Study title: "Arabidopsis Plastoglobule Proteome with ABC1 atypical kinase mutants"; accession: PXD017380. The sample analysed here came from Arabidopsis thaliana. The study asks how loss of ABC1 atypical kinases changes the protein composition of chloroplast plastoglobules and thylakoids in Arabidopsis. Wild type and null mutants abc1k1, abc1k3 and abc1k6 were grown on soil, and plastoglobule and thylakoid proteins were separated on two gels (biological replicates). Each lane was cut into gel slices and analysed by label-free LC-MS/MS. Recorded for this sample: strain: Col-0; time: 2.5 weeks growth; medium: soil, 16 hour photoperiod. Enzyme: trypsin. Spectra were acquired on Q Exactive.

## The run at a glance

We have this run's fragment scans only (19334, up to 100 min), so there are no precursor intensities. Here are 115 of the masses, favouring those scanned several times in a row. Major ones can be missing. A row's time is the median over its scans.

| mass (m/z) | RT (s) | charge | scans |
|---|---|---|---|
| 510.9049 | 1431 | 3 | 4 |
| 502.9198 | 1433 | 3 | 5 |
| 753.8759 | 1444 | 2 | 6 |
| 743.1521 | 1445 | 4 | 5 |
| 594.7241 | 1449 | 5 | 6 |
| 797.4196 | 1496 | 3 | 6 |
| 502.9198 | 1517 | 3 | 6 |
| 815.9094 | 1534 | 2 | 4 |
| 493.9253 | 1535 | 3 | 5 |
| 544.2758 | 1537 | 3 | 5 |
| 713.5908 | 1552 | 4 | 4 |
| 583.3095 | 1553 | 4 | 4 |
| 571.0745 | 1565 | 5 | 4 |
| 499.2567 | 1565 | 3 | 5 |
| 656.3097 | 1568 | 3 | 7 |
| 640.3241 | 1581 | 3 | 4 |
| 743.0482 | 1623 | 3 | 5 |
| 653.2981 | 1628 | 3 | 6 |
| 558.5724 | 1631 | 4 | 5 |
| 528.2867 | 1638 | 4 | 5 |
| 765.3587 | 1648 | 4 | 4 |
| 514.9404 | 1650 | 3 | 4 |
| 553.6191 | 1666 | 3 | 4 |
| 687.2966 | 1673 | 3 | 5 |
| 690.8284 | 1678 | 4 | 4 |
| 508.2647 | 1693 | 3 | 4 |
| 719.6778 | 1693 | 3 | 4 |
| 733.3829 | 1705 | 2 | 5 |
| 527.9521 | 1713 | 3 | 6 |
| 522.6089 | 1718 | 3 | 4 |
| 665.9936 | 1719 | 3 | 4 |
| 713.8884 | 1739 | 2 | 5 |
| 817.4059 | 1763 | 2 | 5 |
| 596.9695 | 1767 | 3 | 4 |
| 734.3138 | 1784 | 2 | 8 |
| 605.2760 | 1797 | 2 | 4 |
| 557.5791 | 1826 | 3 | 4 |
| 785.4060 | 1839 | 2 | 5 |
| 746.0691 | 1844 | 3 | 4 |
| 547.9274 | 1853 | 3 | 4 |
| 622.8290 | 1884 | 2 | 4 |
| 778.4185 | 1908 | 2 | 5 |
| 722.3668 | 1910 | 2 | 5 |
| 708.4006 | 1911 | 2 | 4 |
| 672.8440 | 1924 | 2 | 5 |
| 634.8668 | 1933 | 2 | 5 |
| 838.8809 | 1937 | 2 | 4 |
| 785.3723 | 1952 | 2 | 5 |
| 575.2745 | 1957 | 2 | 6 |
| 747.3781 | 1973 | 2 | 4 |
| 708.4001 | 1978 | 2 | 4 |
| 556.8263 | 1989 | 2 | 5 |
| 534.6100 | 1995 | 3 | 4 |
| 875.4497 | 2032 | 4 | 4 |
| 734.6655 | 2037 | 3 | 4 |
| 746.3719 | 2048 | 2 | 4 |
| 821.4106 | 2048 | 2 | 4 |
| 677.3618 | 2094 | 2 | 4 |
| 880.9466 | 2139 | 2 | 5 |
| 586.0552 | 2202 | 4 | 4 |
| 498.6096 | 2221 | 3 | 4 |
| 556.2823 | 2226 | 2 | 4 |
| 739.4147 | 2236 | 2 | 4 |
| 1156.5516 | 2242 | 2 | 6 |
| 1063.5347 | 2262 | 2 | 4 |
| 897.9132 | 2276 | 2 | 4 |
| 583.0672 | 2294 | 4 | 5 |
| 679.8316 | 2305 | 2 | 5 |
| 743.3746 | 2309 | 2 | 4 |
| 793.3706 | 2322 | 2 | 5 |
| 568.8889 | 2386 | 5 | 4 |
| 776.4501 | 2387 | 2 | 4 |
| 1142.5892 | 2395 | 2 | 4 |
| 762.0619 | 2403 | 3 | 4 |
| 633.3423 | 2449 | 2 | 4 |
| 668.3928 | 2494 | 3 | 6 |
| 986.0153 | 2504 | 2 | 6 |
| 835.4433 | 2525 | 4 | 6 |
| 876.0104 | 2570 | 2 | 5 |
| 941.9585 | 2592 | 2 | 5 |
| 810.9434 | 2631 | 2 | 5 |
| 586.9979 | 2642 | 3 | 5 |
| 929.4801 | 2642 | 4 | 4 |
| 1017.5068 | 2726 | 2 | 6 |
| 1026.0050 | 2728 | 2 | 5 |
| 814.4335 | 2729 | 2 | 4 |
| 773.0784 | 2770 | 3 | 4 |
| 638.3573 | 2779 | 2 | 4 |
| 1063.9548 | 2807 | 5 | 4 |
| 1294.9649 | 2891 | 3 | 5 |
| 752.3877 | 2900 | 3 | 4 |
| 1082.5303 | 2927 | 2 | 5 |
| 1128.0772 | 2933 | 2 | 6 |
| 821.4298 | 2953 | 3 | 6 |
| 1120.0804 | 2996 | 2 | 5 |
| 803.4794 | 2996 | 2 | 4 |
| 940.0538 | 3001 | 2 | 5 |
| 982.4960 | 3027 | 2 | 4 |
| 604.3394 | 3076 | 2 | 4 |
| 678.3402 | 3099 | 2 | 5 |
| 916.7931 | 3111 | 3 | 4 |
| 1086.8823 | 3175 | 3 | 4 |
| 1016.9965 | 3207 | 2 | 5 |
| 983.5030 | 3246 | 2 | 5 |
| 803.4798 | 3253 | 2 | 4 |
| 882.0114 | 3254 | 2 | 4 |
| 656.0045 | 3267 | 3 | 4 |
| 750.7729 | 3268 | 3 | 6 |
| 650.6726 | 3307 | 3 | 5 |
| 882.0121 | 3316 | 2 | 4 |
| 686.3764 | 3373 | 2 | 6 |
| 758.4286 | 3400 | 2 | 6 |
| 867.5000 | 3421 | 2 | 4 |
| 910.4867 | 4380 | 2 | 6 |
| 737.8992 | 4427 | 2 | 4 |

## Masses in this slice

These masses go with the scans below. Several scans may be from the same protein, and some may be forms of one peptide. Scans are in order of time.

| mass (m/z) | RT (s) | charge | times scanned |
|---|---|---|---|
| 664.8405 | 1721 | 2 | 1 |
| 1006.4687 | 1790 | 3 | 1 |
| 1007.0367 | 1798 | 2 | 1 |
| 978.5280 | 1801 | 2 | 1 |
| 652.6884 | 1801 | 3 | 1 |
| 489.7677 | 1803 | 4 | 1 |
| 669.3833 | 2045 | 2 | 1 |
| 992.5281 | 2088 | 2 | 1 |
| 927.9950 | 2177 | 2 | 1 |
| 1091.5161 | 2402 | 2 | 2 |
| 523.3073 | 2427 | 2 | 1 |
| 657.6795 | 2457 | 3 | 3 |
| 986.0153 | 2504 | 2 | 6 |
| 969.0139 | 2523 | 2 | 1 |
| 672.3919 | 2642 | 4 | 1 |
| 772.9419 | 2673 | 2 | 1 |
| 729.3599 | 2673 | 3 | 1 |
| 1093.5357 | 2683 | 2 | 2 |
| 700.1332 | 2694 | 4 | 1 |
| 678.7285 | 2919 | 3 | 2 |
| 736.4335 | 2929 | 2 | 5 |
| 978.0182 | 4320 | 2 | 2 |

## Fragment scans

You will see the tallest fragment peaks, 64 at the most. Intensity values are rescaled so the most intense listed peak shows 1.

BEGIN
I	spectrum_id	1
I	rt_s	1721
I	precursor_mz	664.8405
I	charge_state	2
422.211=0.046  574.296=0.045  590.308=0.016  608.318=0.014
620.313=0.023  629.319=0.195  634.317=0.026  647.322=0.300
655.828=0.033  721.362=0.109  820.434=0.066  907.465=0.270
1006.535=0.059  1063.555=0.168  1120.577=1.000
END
Interpreted peaks: {"574.296": "y6", "721.362": "y7", "820.434": "y8", "907.465": "y9", "1006.535": "y10", "1063.555": "y11", "1120.577": "y12", "629.319": "y13++", "422.211": "b5", "608.318": "b7", "620.313": "y13-H2O++", "590.308": "b7-H2O"}
Best candidate: AHGGVSVFGGVGER
Confidence in the match: confident, 99%
From: ATP synthase subunit beta, chloroplastic (atpB, P19366)

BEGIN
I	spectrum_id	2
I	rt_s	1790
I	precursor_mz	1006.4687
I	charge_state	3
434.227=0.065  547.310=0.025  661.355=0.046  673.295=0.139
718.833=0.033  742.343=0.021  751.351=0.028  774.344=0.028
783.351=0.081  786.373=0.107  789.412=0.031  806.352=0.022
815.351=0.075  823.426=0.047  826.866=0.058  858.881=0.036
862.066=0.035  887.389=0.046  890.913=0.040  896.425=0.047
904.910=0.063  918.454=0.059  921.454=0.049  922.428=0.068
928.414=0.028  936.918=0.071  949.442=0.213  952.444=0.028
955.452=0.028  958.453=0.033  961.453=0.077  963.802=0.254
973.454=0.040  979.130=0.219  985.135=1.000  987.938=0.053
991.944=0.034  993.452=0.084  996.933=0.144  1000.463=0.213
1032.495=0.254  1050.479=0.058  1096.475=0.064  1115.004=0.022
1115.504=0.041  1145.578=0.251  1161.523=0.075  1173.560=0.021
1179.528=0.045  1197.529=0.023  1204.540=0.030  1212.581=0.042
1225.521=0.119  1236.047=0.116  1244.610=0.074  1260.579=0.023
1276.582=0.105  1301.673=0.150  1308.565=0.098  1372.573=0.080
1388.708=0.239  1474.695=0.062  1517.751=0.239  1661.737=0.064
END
Interpreted peaks: {"434.227": "y4", "547.310": "y5", "661.355": "y6", "789.412": "y7", "918.454": "y8", "1032.495": "y9", "1145.578": "y10", "1301.673": "y12", "1388.708": "y13", "1517.751": "y14", "823.426": "y15++", "961.453": "y17++", "673.295": "b6", "786.373": "b7", "949.442": "b8", "1096.475": "b9", "1225.521": "b10", "1372.573": "b11", "815.351": "b13++", "858.881": "b14++", "887.389": "b15++", "936.918": "b16++", "993.452": "b17++", "1050.479": "b18++", "1115.004": "b19++", "1236.047": "b21++", "1161.523": "b10-CH4SO", "1308.565": "b11-CH4SO", "806.352": "b13-H2O++", "928.414": "b16-NH3++", "1197.529": "a10", "985.135": "precursor-CH4SO+++", "1000.463": "precursor-H2O+++", "1115.504": "b19++ isotope"}
Best candidate: TREGNDLYM[Oxidation]EM[Oxidation]KESGVINEQNLAESK
Confidence in the match: tentative, 50%
Runners-up: TREGNDLYM[Oxidation]EM[Oxidation]KESGVINEQNIAESK, tentative, 50%
Leucine and isoleucine cannot be told apart here.
From: ATP synthase subunit beta, chloroplastic (atpB, P19366)

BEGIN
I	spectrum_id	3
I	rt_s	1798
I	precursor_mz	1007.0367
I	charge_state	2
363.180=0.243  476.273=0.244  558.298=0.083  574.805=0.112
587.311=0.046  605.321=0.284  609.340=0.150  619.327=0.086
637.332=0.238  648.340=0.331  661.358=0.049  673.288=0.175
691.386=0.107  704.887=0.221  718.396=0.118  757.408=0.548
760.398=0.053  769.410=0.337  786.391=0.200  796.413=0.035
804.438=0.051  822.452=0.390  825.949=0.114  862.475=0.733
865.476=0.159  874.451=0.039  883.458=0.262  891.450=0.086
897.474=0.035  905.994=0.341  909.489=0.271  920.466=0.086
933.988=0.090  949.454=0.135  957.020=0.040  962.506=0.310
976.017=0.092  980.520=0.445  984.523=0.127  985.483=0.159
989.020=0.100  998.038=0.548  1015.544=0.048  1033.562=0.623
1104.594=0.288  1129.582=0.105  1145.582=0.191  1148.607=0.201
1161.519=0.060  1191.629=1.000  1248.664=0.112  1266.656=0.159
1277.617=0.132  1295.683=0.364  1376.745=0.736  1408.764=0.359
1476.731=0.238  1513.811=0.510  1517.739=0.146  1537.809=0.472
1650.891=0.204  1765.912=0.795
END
Interpreted peaks: {"476.273": "y4", "605.321": "y5", "718.396": "y6", "865.476": "y7", "1033.562": "y9", "1104.594": "y10", "1191.629": "y11", "1376.745": "y12", "1513.811": "y13", "757.408": "y13++", "862.475": "y15++", "905.994": "y16++", "637.332": "b6", "822.452": "b7", "909.489": "b8", "980.520": "b9", "1148.607": "b11", "574.805": "b11++", "1295.683": "b12", "648.340": "b12++", "1408.764": "b13", "704.887": "b13++", "1537.809": "b14", "769.410": "b14++", "1650.891": "b15", "825.949": "b15++", "1765.912": "b16", "883.458": "b16++", "933.988": "b17++", "587.311": "y5-H2O", "1015.544": "y9-H2O", "897.474": "y16-NH3++", "619.327": "b6-H2O", "804.438": "b7-H2O", "962.506": "b9-H2O", "760.398": "b14-H2O++", "874.451": "b16-H2O++", "609.340": "a6", "998.038": "precursor-H2O++", "558.298": "PAFIE internal"}
Best candidate: TTSPIHK[Carbamidomethyl]SAPAFIELDTK
Confidence in the match: fairly confident, 90%
From: ATP synthase subunit beta, chloroplastic (atpB, P19366)

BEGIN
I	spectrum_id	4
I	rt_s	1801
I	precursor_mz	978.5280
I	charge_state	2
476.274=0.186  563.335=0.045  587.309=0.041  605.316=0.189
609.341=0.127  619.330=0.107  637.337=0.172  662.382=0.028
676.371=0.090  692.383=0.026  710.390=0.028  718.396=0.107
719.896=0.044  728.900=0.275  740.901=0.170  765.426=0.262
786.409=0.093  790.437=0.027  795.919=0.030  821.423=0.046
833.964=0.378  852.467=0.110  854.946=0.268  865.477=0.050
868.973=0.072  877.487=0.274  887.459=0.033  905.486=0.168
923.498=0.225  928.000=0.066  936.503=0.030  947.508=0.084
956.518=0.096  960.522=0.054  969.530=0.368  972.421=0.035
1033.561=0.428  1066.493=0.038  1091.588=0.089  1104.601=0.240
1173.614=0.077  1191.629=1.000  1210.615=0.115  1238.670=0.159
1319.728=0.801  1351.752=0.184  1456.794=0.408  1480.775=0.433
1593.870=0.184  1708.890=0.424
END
Relative to scan 3, this peptide measures about 57.02 Da lighter. The peaks in common include that scan's b6, y4, y5, y6, y7, y9, y10 and y11. Shifted by that mass: that scan's b7 to 765.426, b8 to 852.467, b9 to 923.498, b11 to 1091.588, b12 to 1238.670.
Interpreted peaks: {"476.274": "y4", "605.316": "y5", "718.396": "y6", "865.477": "y7", "936.503": "y8", "1033.561": "y9", "1104.601": "y10", "1191.629": "y11", "1319.728": "y12", "1456.794": "y13", "728.900": "y13++", "833.964": "y15++", "877.487": "y16++", "928.000": "y17++", "637.337": "b6", "765.426": "b7", "852.467": "b8", "923.498": "b9", "1091.588": "b11", "1238.670": "b12", "1351.752": "b13", "676.371": "b13++", "1480.775": "b14", "740.901": "b14++", "1593.870": "b15", "1708.890": "b16", "854.946": "b16++", "905.486": "b17++", "587.309": "y5-H2O", "1173.614": "y11-H2O", "719.896": "y13-H2O++", "868.973": "y16-NH3++", "619.330": "b6-H2O", "609.341": "a6", "969.530": "precursor-H2O++", "563.335": "PIHKS internal"}
Best candidate: TTSPIHKSAPAFIELDTK
Confidence in the match: confident, 99%
From: ATP synthase subunit beta, chloroplastic (atpB, P19366)

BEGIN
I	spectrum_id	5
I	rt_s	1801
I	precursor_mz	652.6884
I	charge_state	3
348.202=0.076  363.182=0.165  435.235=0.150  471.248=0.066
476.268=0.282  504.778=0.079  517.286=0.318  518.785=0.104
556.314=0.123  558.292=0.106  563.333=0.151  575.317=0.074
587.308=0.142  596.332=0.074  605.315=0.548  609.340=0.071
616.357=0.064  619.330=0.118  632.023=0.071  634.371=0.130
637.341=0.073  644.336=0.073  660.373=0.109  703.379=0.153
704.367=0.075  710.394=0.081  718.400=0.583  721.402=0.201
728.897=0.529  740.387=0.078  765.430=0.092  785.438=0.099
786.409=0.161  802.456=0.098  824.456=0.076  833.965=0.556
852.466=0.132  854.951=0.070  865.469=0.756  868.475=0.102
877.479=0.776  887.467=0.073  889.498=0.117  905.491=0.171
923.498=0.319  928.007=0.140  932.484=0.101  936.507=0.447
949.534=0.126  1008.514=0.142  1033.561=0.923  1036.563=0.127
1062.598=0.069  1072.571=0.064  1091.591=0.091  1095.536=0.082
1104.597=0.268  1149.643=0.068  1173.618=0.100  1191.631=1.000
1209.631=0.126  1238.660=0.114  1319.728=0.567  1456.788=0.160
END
The same neutral mass as scan 4, at another charge and at about the same time. The peaks in common include that scan's y10, y11, y12, y13, y13++, y15++, y16++ and y17++.
Interpreted peaks: {"605.315": "y5", "718.400": "y6", "865.469": "y7", "936.507": "y8", "1033.561": "y9", "517.286": "y9++", "1104.597": "y10", "1191.631": "y11", "1319.728": "y12", "660.373": "y12++", "1456.788": "y13", "728.897": "y13++", "785.438": "y14++", "833.965": "y15++", "556.314": "y15+++", "877.479": "y16++", "928.007": "y17++", "765.430": "b7", "852.466": "b8", "923.498": "b9", "1091.591": "b11", "1238.660": "b12", "854.951": "b16++", "587.308": "y5-H2O", "1173.618": "y11-H2O", "868.475": "y16-H2O++", "348.202": "PIH internal", "435.235": "SPIH internal", "471.248": "IELD internal", "558.292": "PAFIE internal", "563.333": "PIHKS internal", "634.371": "PIHKSA internal"}
Best candidate: TTSPIHKSAPAFIELDTK
Confidence in the match: confident, 99%
From: ATP synthase subunit beta, chloroplastic (atpB, P19366)

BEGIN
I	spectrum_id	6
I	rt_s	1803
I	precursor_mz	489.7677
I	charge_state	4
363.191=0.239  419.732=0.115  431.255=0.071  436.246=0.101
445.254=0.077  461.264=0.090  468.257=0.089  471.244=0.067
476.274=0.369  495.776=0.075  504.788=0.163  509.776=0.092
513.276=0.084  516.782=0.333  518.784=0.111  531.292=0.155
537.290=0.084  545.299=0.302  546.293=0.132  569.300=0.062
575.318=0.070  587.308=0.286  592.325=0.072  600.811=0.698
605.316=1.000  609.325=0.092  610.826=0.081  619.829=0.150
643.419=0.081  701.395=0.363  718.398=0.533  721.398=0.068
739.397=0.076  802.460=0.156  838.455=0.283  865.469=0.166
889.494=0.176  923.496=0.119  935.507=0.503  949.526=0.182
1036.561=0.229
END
Same neutral mass as scan 4, at another charge and at about the same time. Recurring here: scan 4's b9, y4, y5, y6 and y7.
Interpreted peaks: {"363.191": "y3", "476.274": "y4", "605.316": "y5", "718.398": "y6", "865.469": "y7", "923.496": "b9", "546.293": "b11++", "619.829": "b12++", "587.308": "y5-H2O", "537.290": "b11-H2O++", "610.826": "b12-H2O++", "471.244": "IELD internal"}
Best candidate: TTSPIHKSAPAFIELDTK
Confidence in the match: fairly confident, 90%
From: ATP synthase subunit beta, chloroplastic (atpB, P19366)
Looks chimeric with: TFQGPPHGIQVER (3+, m/z 489.26): y4 531.292, y6 701.395, y7 838.455, y8 935.507

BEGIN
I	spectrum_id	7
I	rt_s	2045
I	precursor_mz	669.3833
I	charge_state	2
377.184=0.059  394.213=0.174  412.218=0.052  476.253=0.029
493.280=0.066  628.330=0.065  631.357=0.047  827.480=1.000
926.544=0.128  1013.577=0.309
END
Interpreted peaks: {"631.357": "y7", "827.480": "y9", "926.544": "y10", "1013.577": "y11", "412.218": "b4", "394.213": "b4-H2O", "493.280": "b5-H2O"}
Best candidate: NPLSVPVGGATLGR
Confidence in the match: fairly confident, 90%
From: ATP synthase subunit beta, chloroplastic (atpB, P19366)

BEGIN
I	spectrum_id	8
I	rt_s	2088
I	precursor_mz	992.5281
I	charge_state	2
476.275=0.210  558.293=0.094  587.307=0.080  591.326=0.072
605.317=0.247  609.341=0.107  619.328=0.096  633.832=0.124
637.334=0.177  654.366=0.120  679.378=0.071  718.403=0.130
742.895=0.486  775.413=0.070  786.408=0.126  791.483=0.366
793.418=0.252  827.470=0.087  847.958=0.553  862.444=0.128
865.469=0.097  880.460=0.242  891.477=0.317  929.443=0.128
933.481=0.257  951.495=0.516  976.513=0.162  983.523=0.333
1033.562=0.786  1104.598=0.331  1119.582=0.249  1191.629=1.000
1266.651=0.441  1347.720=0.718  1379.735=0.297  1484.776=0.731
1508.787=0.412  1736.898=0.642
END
Relative to scan 5, this peptide measures about 28.00 Da heavier. Recurring here: that scan's y5, y6, y7, y9, y10 and y11. Shifted by that mass: scan 5's b7 to 793.418, b8 to 880.460, b9 to 951.495, b11 to 1119.582, b12 to 1266.651.
Interpreted peaks: {"476.275": "y4", "605.317": "y5", "718.403": "y6", "865.469": "y7", "1033.562": "y9", "1104.598": "y10", "1191.629": "y11", "1347.720": "y12", "1484.776": "y13", "742.895": "y13++", "847.958": "y15++", "891.477": "y16++", "637.334": "b6", "793.418": "b7", "880.460": "b8", "951.495": "b9", "1119.582": "b11", "1266.651": "b12", "633.832": "b12++", "1379.735": "b13", "1508.787": "b14", "1736.898": "b16", "587.307": "y5-H2O", "619.328": "b6-H2O", "775.413": "b7-H2O", "862.444": "b8-H2O", "933.481": "b9-H2O", "609.341": "a6", "983.523": "precursor-H2O++", "558.293": "PAFIE internal", "591.326": "PIHK[Formyl]S internal"}
Best candidate: TTSPIHK[Formyl]SAPAFIELDTK
Confidence in the match: fairly confident, 90%
From: ATP synthase subunit beta, chloroplastic (atpB, P19366)

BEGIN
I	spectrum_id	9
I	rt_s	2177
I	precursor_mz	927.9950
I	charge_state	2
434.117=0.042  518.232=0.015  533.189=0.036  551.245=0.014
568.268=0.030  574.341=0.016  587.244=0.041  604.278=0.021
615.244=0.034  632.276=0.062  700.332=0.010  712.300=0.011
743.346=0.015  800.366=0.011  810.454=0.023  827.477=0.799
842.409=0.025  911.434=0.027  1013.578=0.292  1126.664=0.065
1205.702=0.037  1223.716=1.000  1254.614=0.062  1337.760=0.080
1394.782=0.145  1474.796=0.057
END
Interpreted peaks: {"827.477": "y9", "1013.578": "y11", "1126.664": "y12", "1223.716": "y13", "1337.760": "y14", "1394.782": "y15", "518.232": "b5", "632.276": "b6", "842.409": "b8", "810.454": "y9-NH3", "1205.702": "y13-H2O", "615.244": "b6-NH3", "712.300": "b7-NH3", "911.434": "b9-H2O", "604.278": "a6"}
Best candidate: VVDM[Oxidation]GNPLSVPVGGATLGR
Confidence in the match: fairly confident, 90%
From: ATP synthase subunit beta, chloroplastic (atpB, P19366)

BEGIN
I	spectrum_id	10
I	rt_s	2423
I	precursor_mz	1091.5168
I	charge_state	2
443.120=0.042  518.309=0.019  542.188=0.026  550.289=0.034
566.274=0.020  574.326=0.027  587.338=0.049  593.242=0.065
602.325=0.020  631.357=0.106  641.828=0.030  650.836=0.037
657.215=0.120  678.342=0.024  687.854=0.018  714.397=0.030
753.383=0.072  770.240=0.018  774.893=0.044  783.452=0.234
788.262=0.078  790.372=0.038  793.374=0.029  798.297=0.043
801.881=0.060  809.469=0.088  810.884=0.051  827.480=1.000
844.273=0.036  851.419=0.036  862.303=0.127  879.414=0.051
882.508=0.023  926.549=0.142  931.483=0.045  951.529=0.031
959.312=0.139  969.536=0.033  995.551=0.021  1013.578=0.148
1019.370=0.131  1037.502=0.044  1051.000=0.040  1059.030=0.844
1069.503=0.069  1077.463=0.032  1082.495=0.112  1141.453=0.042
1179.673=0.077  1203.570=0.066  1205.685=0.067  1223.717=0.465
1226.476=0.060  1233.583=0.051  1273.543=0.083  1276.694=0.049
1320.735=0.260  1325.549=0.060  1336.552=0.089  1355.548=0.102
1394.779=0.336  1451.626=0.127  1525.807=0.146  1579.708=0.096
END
Interpreted peaks: {"574.326": "y6", "631.357": "y7", "827.480": "y9", "926.549": "y10", "1013.578": "y11", "1223.717": "y13", "1394.779": "y15", "1525.807": "y16", "443.120": "b4", "542.188": "b5", "657.215": "b6", "788.262": "b7", "959.312": "b9", "1355.548": "b13", "809.469": "y9-H2O", "995.551": "y11-H2O", "1205.685": "y13-H2O", "1320.735": "y14-NH3", "770.240": "b7-H2O", "1082.495": "precursor-H2O++"}
Best candidate: GM[Oxidation]DVVDMGNPLSVPVGGATLGR with an aluminium ion in place of three protons (+23.958 Da) (unlocalised)
Confidence in the match: tentative, 40%
From: ATP synthase subunit beta, chloroplastic (atpB, P19366), if the peptide is right

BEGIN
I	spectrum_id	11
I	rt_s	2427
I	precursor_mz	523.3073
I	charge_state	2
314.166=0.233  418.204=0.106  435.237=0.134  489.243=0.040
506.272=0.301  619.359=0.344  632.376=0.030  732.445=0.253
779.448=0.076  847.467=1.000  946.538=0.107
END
Interpreted peaks: {"435.237": "y3", "506.272": "y4", "619.359": "y5", "732.445": "y6", "847.467": "y7", "946.538": "y8", "314.166": "b3", "418.204": "y3-NH3", "489.243": "y4-NH3"}
Best candidate: VVDLLAPYR
Confidence in the match: confident, 99%
From: ATP synthase subunit beta, chloroplastic (atpB, P19366)

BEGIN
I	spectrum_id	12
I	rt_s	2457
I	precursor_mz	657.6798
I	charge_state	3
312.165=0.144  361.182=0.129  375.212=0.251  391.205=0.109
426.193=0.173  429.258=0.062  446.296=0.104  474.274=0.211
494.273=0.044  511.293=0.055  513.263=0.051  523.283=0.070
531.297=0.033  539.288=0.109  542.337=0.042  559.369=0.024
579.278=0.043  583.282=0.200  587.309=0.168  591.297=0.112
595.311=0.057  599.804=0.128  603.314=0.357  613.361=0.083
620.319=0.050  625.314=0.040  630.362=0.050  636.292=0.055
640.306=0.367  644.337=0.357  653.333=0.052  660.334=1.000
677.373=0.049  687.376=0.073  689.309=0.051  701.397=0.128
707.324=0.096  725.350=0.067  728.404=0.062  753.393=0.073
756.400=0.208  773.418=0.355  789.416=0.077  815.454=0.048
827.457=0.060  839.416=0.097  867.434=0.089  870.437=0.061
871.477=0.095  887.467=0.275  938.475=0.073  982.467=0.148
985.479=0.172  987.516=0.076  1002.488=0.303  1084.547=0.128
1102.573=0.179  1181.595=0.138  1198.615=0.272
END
Interpreted peaks: {"603.314": "y5", "660.334": "y6", "887.467": "y8", "1002.488": "y9", "599.804": "y11++", "474.274": "b4", "773.418": "b7", "1198.615": "b11", "870.437": "y8-NH3", "591.297": "y11-NH3++", "756.400": "b7-NH3", "1181.595": "b11-NH3", "539.288": "PVDNL internal"}
Best candidate: IFNVLGEPVDNLGP[Oxidation]VDTR
Confidence in the match: doubtful, 35%
From: ATP synthase subunit beta, chloroplastic (atpB, P19366), if the peptide is right

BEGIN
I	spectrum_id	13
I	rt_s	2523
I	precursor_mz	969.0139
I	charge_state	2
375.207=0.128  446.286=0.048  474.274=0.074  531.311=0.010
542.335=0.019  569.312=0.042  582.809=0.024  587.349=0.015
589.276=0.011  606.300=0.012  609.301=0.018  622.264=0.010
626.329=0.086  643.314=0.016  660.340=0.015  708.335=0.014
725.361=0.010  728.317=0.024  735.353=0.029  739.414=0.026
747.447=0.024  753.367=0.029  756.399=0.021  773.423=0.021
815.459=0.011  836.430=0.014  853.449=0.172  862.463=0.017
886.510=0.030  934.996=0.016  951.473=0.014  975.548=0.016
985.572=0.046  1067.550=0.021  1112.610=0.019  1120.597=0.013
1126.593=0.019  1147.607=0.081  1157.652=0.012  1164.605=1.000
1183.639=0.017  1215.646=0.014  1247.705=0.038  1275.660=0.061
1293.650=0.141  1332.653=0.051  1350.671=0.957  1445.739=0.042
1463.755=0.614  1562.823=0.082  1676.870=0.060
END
Interpreted peaks: {"569.312": "y5", "626.329": "y6", "739.414": "y7", "853.449": "y8", "1067.550": "y10", "1164.605": "y11", "582.809": "y11++", "1293.650": "y12", "1350.671": "y13", "1463.755": "y14", "1562.823": "y15", "1676.870": "y16", "375.207": "b3", "474.274": "b4", "773.423": "b7", "609.301": "y6-NH3", "836.430": "y8-NH3", "1332.653": "y13-H2O", "1445.739": "y14-H2O", "756.399": "b7-NH3"}
Best candidate: IFNVLGEPVDNLGPVD[Dehydrated]TR
Confidence in the match: leaning, 75%
Runners-up: IFNVLGEPVDNLGPVDT[Dehydrated]R, doubtful, 10%
The peaks do not settle the modification site.
From: ATP synthase subunit beta, chloroplastic (atpB, P19366)

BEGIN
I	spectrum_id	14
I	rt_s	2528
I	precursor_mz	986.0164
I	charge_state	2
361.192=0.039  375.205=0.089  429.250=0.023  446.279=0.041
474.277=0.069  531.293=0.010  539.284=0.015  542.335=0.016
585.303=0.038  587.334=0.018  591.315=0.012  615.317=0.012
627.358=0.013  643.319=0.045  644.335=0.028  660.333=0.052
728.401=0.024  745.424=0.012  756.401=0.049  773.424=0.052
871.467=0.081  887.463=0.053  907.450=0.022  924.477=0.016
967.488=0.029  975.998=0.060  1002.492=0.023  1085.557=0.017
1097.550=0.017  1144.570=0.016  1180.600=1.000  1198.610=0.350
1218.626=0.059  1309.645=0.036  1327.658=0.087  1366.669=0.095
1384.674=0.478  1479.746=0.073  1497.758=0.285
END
Interpreted peaks: {"660.333": "y6", "887.463": "y8", "1002.492": "y9", "1327.658": "y12", "1384.674": "y13", "1497.758": "y14", "375.205": "b3", "474.277": "b4", "773.424": "b7", "1198.610": "b11", "585.303": "y5-H2O", "1309.645": "y12-H2O", "1366.669": "y13-H2O", "1479.746": "y14-H2O", "627.358": "b6-NH3", "756.401": "b7-NH3", "1180.600": "b11-H2O", "446.279": "a4", "745.424": "a7", "361.192": "FNV internal", "539.284": "PVDNL internal"}
Best candidate: IFNVLGEPVDNLGP[Oxidation]VDTR
Confidence in the match: tentative, 50%
Runners-up: IFNVLGEP[Oxidation]VDNLGPVDTR, doubtful, 15%
The peaks do not settle the modification site.
From: ATP synthase subunit beta, chloroplastic (atpB, P19366), if the peptide is right

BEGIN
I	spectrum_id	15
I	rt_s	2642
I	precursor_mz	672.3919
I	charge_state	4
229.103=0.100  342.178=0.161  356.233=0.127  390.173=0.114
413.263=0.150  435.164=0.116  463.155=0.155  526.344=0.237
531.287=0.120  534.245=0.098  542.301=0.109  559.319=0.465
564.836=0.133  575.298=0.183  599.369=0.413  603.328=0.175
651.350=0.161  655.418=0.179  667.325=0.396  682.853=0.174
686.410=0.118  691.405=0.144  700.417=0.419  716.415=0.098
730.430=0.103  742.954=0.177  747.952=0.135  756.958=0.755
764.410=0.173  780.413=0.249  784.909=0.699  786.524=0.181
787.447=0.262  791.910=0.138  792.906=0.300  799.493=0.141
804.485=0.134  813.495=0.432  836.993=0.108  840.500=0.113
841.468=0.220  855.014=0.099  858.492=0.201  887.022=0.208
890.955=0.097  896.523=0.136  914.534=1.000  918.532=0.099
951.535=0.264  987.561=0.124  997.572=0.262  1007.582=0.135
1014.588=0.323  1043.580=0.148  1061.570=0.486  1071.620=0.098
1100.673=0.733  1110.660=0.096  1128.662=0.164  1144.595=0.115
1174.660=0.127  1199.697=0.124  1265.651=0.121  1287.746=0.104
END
Interpreted peaks: {"559.319": "y5", "914.534": "y8", "1061.570": "y9", "531.287": "y9++", "1174.660": "y10", "1287.746": "y11", "836.993": "y15++", "1007.582": "y20++", "356.233": "b4", "526.344": "b6", "730.430": "b8", "787.447": "b9", "858.492": "b10", "1014.588": "b12", "1071.620": "b13", "1199.697": "b14", "700.417": "b16++", "756.958": "b17++", "813.495": "b18++", "887.022": "b19++", "951.535": "b20++", "542.301": "y5-NH3", "896.523": "y8-H2O", "1043.580": "y9-H2O", "1110.660": "y10-CH4SO", "799.493": "y14-H2O++", "1128.662": "y22-H2O++", "841.468": "b10-NH3", "997.572": "b12-NH3", "691.405": "b16-H2O++", "747.952": "b17-H2O++", "804.485": "b18-H2O++", "342.178": "INN internal", "390.173": "IM[Oxidation]E internal"}
Best candidate: GGKIGLFGGAGVGKTVLIM[Oxidation]ELINNIAK
Confidence in the match: confident, 99%
From: ATP synthase subunit beta, chloroplastic (atpB, P19366)

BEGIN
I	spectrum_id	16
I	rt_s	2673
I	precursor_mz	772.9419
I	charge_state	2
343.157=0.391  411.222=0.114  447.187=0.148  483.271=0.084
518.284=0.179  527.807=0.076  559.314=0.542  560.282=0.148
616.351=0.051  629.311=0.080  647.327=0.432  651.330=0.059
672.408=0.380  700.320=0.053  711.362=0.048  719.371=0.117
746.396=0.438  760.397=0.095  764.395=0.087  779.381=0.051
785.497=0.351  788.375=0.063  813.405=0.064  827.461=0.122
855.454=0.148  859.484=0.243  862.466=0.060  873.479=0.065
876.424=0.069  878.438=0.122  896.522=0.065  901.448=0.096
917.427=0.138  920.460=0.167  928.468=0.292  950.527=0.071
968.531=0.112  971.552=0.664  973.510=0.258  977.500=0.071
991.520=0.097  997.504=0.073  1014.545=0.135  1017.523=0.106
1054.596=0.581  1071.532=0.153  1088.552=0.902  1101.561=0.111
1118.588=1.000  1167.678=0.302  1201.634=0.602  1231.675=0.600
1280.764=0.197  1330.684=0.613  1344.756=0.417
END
Interpreted peaks: {"559.314": "y5", "672.408": "y6", "785.497": "y7", "971.552": "y8", "1118.588": "y9", "1231.675": "y10", "616.351": "y10++", "1344.756": "y11", "760.397": "b6", "873.479": "b7", "1054.596": "y9-CH4SO", "1101.561": "y9-NH3", "1167.678": "y10-CH4SO", "1280.764": "y11-CH4SO", "855.454": "b7-H2O"}
Best candidate: TVLIM[Oxidation]E[Carbamidomethyl]LINNIAK
Confidence in the match: leaning, 75%
From: ATP synthase subunit beta, chloroplastic (atpB, P19366), if the peptide is right

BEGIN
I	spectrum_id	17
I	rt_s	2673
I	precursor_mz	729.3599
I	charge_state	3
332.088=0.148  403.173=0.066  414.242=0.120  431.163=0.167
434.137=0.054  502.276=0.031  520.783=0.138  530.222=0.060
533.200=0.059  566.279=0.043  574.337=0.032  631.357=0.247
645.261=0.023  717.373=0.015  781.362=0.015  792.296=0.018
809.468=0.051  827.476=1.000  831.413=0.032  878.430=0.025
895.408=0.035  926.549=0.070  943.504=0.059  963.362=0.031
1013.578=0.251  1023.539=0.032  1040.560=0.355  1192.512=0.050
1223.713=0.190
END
Compared with scan 9, this peptide measures about 331.08 Da heavier. The peaks in common include scan 9's y9, y11 and y13. Moved by the same mass: that scan's b6 to 963.362 (b9 here).
Interpreted peaks: {"574.337": "y6", "631.357": "y7", "827.476": "y9", "414.242": "y9++", "926.549": "y10", "1013.578": "y11", "1223.713": "y13", "332.088": "b3", "431.163": "b4", "530.222": "b5", "645.261": "b6", "792.296": "b7", "963.362": "b9", "809.468": "y9-H2O", "434.137": "DM[Oxidation]GN internal"}
Best candidate: [Formyl]-GMDVVDM[Oxidation]GNPLSVPVGGATLGR
Confidence in the match: fairly confident, 85%
From: ATP synthase subunit beta, chloroplastic (atpB, P19366)

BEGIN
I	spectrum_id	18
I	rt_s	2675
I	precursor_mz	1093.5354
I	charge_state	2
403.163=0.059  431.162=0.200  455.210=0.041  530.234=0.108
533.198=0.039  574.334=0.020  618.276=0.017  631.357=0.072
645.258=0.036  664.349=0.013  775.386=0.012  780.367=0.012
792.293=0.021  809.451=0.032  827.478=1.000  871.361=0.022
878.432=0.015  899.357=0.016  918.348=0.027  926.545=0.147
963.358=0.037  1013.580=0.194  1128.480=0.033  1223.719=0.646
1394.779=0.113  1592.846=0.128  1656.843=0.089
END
Interpreted peaks: {"574.334": "y6", "631.357": "y7", "827.478": "y9", "926.545": "y10", "1013.580": "y11", "1223.719": "y13", "1394.779": "y15", "1656.843": "y17", "431.162": "b4", "530.234": "b5", "645.258": "b6", "792.293": "b7", "963.358": "b9", "1592.846": "y17-CH4SO", "899.357": "b9-CH4SO"}
Best candidate: [Formyl]-GMDVVDM[Oxidation]GNPLSVPVGGATLGR
Confidence in the match: doubtful, 35%
From: ATP synthase subunit beta, chloroplastic (atpB, P19366), if the peptide is right

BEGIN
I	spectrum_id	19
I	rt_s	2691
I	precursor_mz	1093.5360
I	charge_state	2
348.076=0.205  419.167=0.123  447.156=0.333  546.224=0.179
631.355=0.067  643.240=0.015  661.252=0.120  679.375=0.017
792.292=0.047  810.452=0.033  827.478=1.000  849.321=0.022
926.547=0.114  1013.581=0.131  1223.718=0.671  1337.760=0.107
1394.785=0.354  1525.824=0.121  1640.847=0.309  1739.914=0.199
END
Interpreted peaks: {"631.355": "y7", "827.478": "y9", "926.547": "y10", "1013.581": "y11", "1223.718": "y13", "1337.760": "y14", "1394.785": "y15", "1525.824": "y16", "1640.847": "y17", "1739.914": "y18", "447.156": "b4", "546.224": "b5", "661.252": "b6", "792.292": "b7", "849.321": "b8", "810.452": "y9-NH3", "643.240": "b6-H2O"}
Best candidate: [Formyl]-GM[Oxidation]DVVDMGNPLSVPVGGATLGR
Confidence in the match: doubtful, 35%
From: ATP synthase subunit beta, chloroplastic (atpB, P19366), if the peptide is right

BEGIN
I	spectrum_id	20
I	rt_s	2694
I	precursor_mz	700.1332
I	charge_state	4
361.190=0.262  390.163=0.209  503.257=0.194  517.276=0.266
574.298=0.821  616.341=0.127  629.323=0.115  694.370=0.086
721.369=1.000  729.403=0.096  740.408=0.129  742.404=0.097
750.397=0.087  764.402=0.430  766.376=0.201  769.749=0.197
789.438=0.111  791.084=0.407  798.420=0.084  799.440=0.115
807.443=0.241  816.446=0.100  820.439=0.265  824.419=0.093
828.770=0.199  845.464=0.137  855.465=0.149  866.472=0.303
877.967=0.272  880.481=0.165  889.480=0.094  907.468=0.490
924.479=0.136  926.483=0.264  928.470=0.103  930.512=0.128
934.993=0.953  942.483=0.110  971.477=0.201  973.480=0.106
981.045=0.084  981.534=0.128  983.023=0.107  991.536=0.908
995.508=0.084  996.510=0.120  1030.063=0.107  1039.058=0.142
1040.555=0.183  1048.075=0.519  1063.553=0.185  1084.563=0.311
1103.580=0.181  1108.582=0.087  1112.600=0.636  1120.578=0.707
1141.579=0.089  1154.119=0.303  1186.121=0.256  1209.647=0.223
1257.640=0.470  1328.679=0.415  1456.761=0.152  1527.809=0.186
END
Relative to scan 1, this peptide measures about 1468.84 Da heavier. Recurring here: scan 1's y6, y7, y8, y9, y11, y12 and y13++.
Interpreted peaks: {"361.190": "y3", "517.276": "y5", "574.298": "y6", "721.369": "y7", "820.439": "y8", "907.468": "y9", "1063.553": "y11", "1120.578": "y12", "1257.640": "y13", "629.323": "y13++", "1328.679": "y14", "1456.761": "y15", "1527.809": "y16", "764.402": "y16++", "877.967": "y18++", "934.993": "y19++", "991.536": "y20++", "1048.075": "y21++", "1186.121": "y23++", "791.084": "y23+++", "828.770": "y24+++", "866.472": "y25+++", "816.446": "b7", "1112.600": "b21++", "926.483": "y19-NH3++", "983.023": "y20-NH3++", "1103.580": "y22-H2O++", "1154.119": "y23-CH4SO++", "981.045": "b19-NH3++", "1030.063": "b20-H2O++", "503.257": "LIM[Oxidation]E internal"}
Best candidate: TVLIM[Oxidation]ELINNIAKAHGGVSVFGGVGER
Confidence in the match: confident, 99%
From: ATP synthase subunit beta, chloroplastic (atpB, P19366)

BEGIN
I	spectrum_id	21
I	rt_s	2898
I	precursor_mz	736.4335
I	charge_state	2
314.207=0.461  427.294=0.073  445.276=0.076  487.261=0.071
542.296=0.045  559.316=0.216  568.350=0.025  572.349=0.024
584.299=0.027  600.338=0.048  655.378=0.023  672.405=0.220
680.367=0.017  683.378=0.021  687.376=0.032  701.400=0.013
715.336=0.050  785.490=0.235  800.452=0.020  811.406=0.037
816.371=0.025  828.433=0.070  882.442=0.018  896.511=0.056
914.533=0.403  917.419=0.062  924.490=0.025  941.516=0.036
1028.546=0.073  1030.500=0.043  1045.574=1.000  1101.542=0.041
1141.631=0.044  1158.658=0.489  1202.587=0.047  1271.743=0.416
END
Interpreted peaks: {"445.276": "y4", "559.316": "y5", "672.405": "y6", "785.490": "y7", "914.533": "y8", "1045.574": "y9", "1158.658": "y10", "1271.743": "y11", "314.207": "b3", "427.294": "b4", "687.376": "b6", "1141.631": "b10", "542.296": "y5-NH3", "655.378": "y6-NH3", "1028.546": "y9-NH3", "487.261": "LIME internal"}
Best candidate: TVLIMELINNIAK
Confidence in the match: confident, 99%
From: ATP synthase subunit beta, chloroplastic (atpB, P19366)

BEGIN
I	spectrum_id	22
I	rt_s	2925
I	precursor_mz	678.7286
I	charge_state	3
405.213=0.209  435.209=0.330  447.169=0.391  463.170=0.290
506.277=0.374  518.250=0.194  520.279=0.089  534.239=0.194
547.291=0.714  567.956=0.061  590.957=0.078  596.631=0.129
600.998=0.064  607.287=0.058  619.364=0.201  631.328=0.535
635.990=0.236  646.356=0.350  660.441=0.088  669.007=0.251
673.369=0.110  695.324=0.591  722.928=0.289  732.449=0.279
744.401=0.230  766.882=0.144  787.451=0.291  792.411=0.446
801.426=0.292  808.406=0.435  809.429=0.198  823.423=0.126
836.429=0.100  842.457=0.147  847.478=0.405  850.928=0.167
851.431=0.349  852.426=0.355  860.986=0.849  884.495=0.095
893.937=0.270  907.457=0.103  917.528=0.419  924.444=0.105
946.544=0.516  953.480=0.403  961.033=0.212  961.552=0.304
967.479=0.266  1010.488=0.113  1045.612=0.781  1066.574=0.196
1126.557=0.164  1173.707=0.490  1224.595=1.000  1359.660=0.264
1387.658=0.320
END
Compared with scan 11, this peptide measures about 988.56 Da heavier. The peaks in common include scan 11's y4, y5, y6, y7 and y8.
Interpreted peaks: {"506.277": "y4", "619.364": "y5", "732.449": "y6", "847.478": "y7", "946.544": "y8", "1045.612": "y9", "1173.707": "y10", "722.928": "y13++", "787.451": "y14++", "860.986": "y15++", "917.528": "y16++", "961.033": "y17++", "673.369": "b6-H2O"}
Best candidate: LSIFETGIKVVDLLAPYR
Confidence in the match: confident, 99%
From: ATP synthase subunit beta, chloroplastic (atpB, P19366)

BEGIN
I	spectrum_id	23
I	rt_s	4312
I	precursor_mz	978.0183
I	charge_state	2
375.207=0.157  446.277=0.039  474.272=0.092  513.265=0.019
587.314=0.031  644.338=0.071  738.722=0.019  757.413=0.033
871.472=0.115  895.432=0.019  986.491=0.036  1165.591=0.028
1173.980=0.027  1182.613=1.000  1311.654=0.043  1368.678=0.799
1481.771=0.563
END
Interpreted peaks: {"587.314": "y5", "644.338": "y6", "871.472": "y8", "986.491": "y9", "1182.613": "y11", "1311.654": "y12", "1368.678": "y13", "1481.771": "y14", "375.207": "b3", "474.272": "b4", "1165.591": "y11-NH3", "446.277": "a4"}
Best candidate: IFNVLGEPVDNLGPVDTR
Confidence in the match: confident, 99%
From: ATP synthase subunit beta, chloroplastic (atpB, P19366)

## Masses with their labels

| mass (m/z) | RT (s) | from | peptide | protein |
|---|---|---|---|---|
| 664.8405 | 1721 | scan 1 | AHGGVSVFGGVGER | atpB |
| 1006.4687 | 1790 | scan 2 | TREGNDLYM[Oxidation]EM[Oxidation]KESGVINEQNLAESK (I or L uncertain) | atpB |
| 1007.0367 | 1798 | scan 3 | TTSPIHK[Carbamidomethyl]SAPAFIELDTK | atpB |
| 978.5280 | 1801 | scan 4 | TTSPIHKSAPAFIELDTK | atpB |
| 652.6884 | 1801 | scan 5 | TTSPIHKSAPAFIELDTK | atpB |
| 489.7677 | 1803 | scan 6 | TTSPIHKSAPAFIELDTK | atpB |
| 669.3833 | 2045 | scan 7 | NPLSVPVGGATLGR | atpB |
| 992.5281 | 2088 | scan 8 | TTSPIHK[Formyl]SAPAFIELDTK | atpB |
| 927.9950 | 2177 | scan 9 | VVDM[Oxidation]GNPLSVPVGGATLGR | atpB |
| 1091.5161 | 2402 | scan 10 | GM[Oxidation]DVVDMGNPLSVPVGGATLGR with an aluminium ion in place of three protons (+23.958 Da); the site is not settled (only a guess) | atpB, if the peptide is right |
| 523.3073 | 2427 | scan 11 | VVDLLAPYR | atpB |
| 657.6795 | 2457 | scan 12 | IFNVLGEPVDNLGP[Oxidation]VDTR (only a guess) | atpB, if the peptide is right |
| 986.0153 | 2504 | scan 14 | IFNVLGEPVDNLGP[Oxidation]VDTR (uncertain) | atpB, if the peptide is right |
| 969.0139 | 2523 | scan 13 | IFNVLGEPVDNLGPVD[Dehydrated]TR (site uncertain) | atpB |
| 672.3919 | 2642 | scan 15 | GGKIGLFGGAGVGKTVLIM[Oxidation]ELINNIAK | atpB |
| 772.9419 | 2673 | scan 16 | TVLIM[Oxidation]E[Carbamidomethyl]LINNIAK (uncertain) | atpB, if the peptide is right |
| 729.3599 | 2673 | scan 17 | [Formyl]-GMDVVDM[Oxidation]GNPLSVPVGGATLGR | atpB |
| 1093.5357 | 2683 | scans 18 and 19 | [Formyl]-GM[Oxidation]DVVDMGNPLSVPVGGATLGR (only a guess) | atpB, if the peptide is right |
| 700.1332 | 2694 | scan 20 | TVLIM[Oxidation]ELINNIAKAHGGVSVFGGVGER | atpB |
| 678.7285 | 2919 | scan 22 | LSIFETGIKVVDLLAPYR | atpB |
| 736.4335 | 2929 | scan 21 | TVLIMELINNIAK | atpB |
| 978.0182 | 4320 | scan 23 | IFNVLGEPVDNLGPVDTR | atpB |

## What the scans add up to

- Scans 1, 2, 3, 4, 5, 6, 7, 8, 9, 11, 13, 15, 17, 20, 21, 22 and 23: 12 peptides of ATP synthase subunit beta, chloroplastic (atpB, P19366). These scans cover residues 88-163 and 165-231 of its 498 residues. Scans 10, 12, 14, 16, 18 and 19 may belong here too.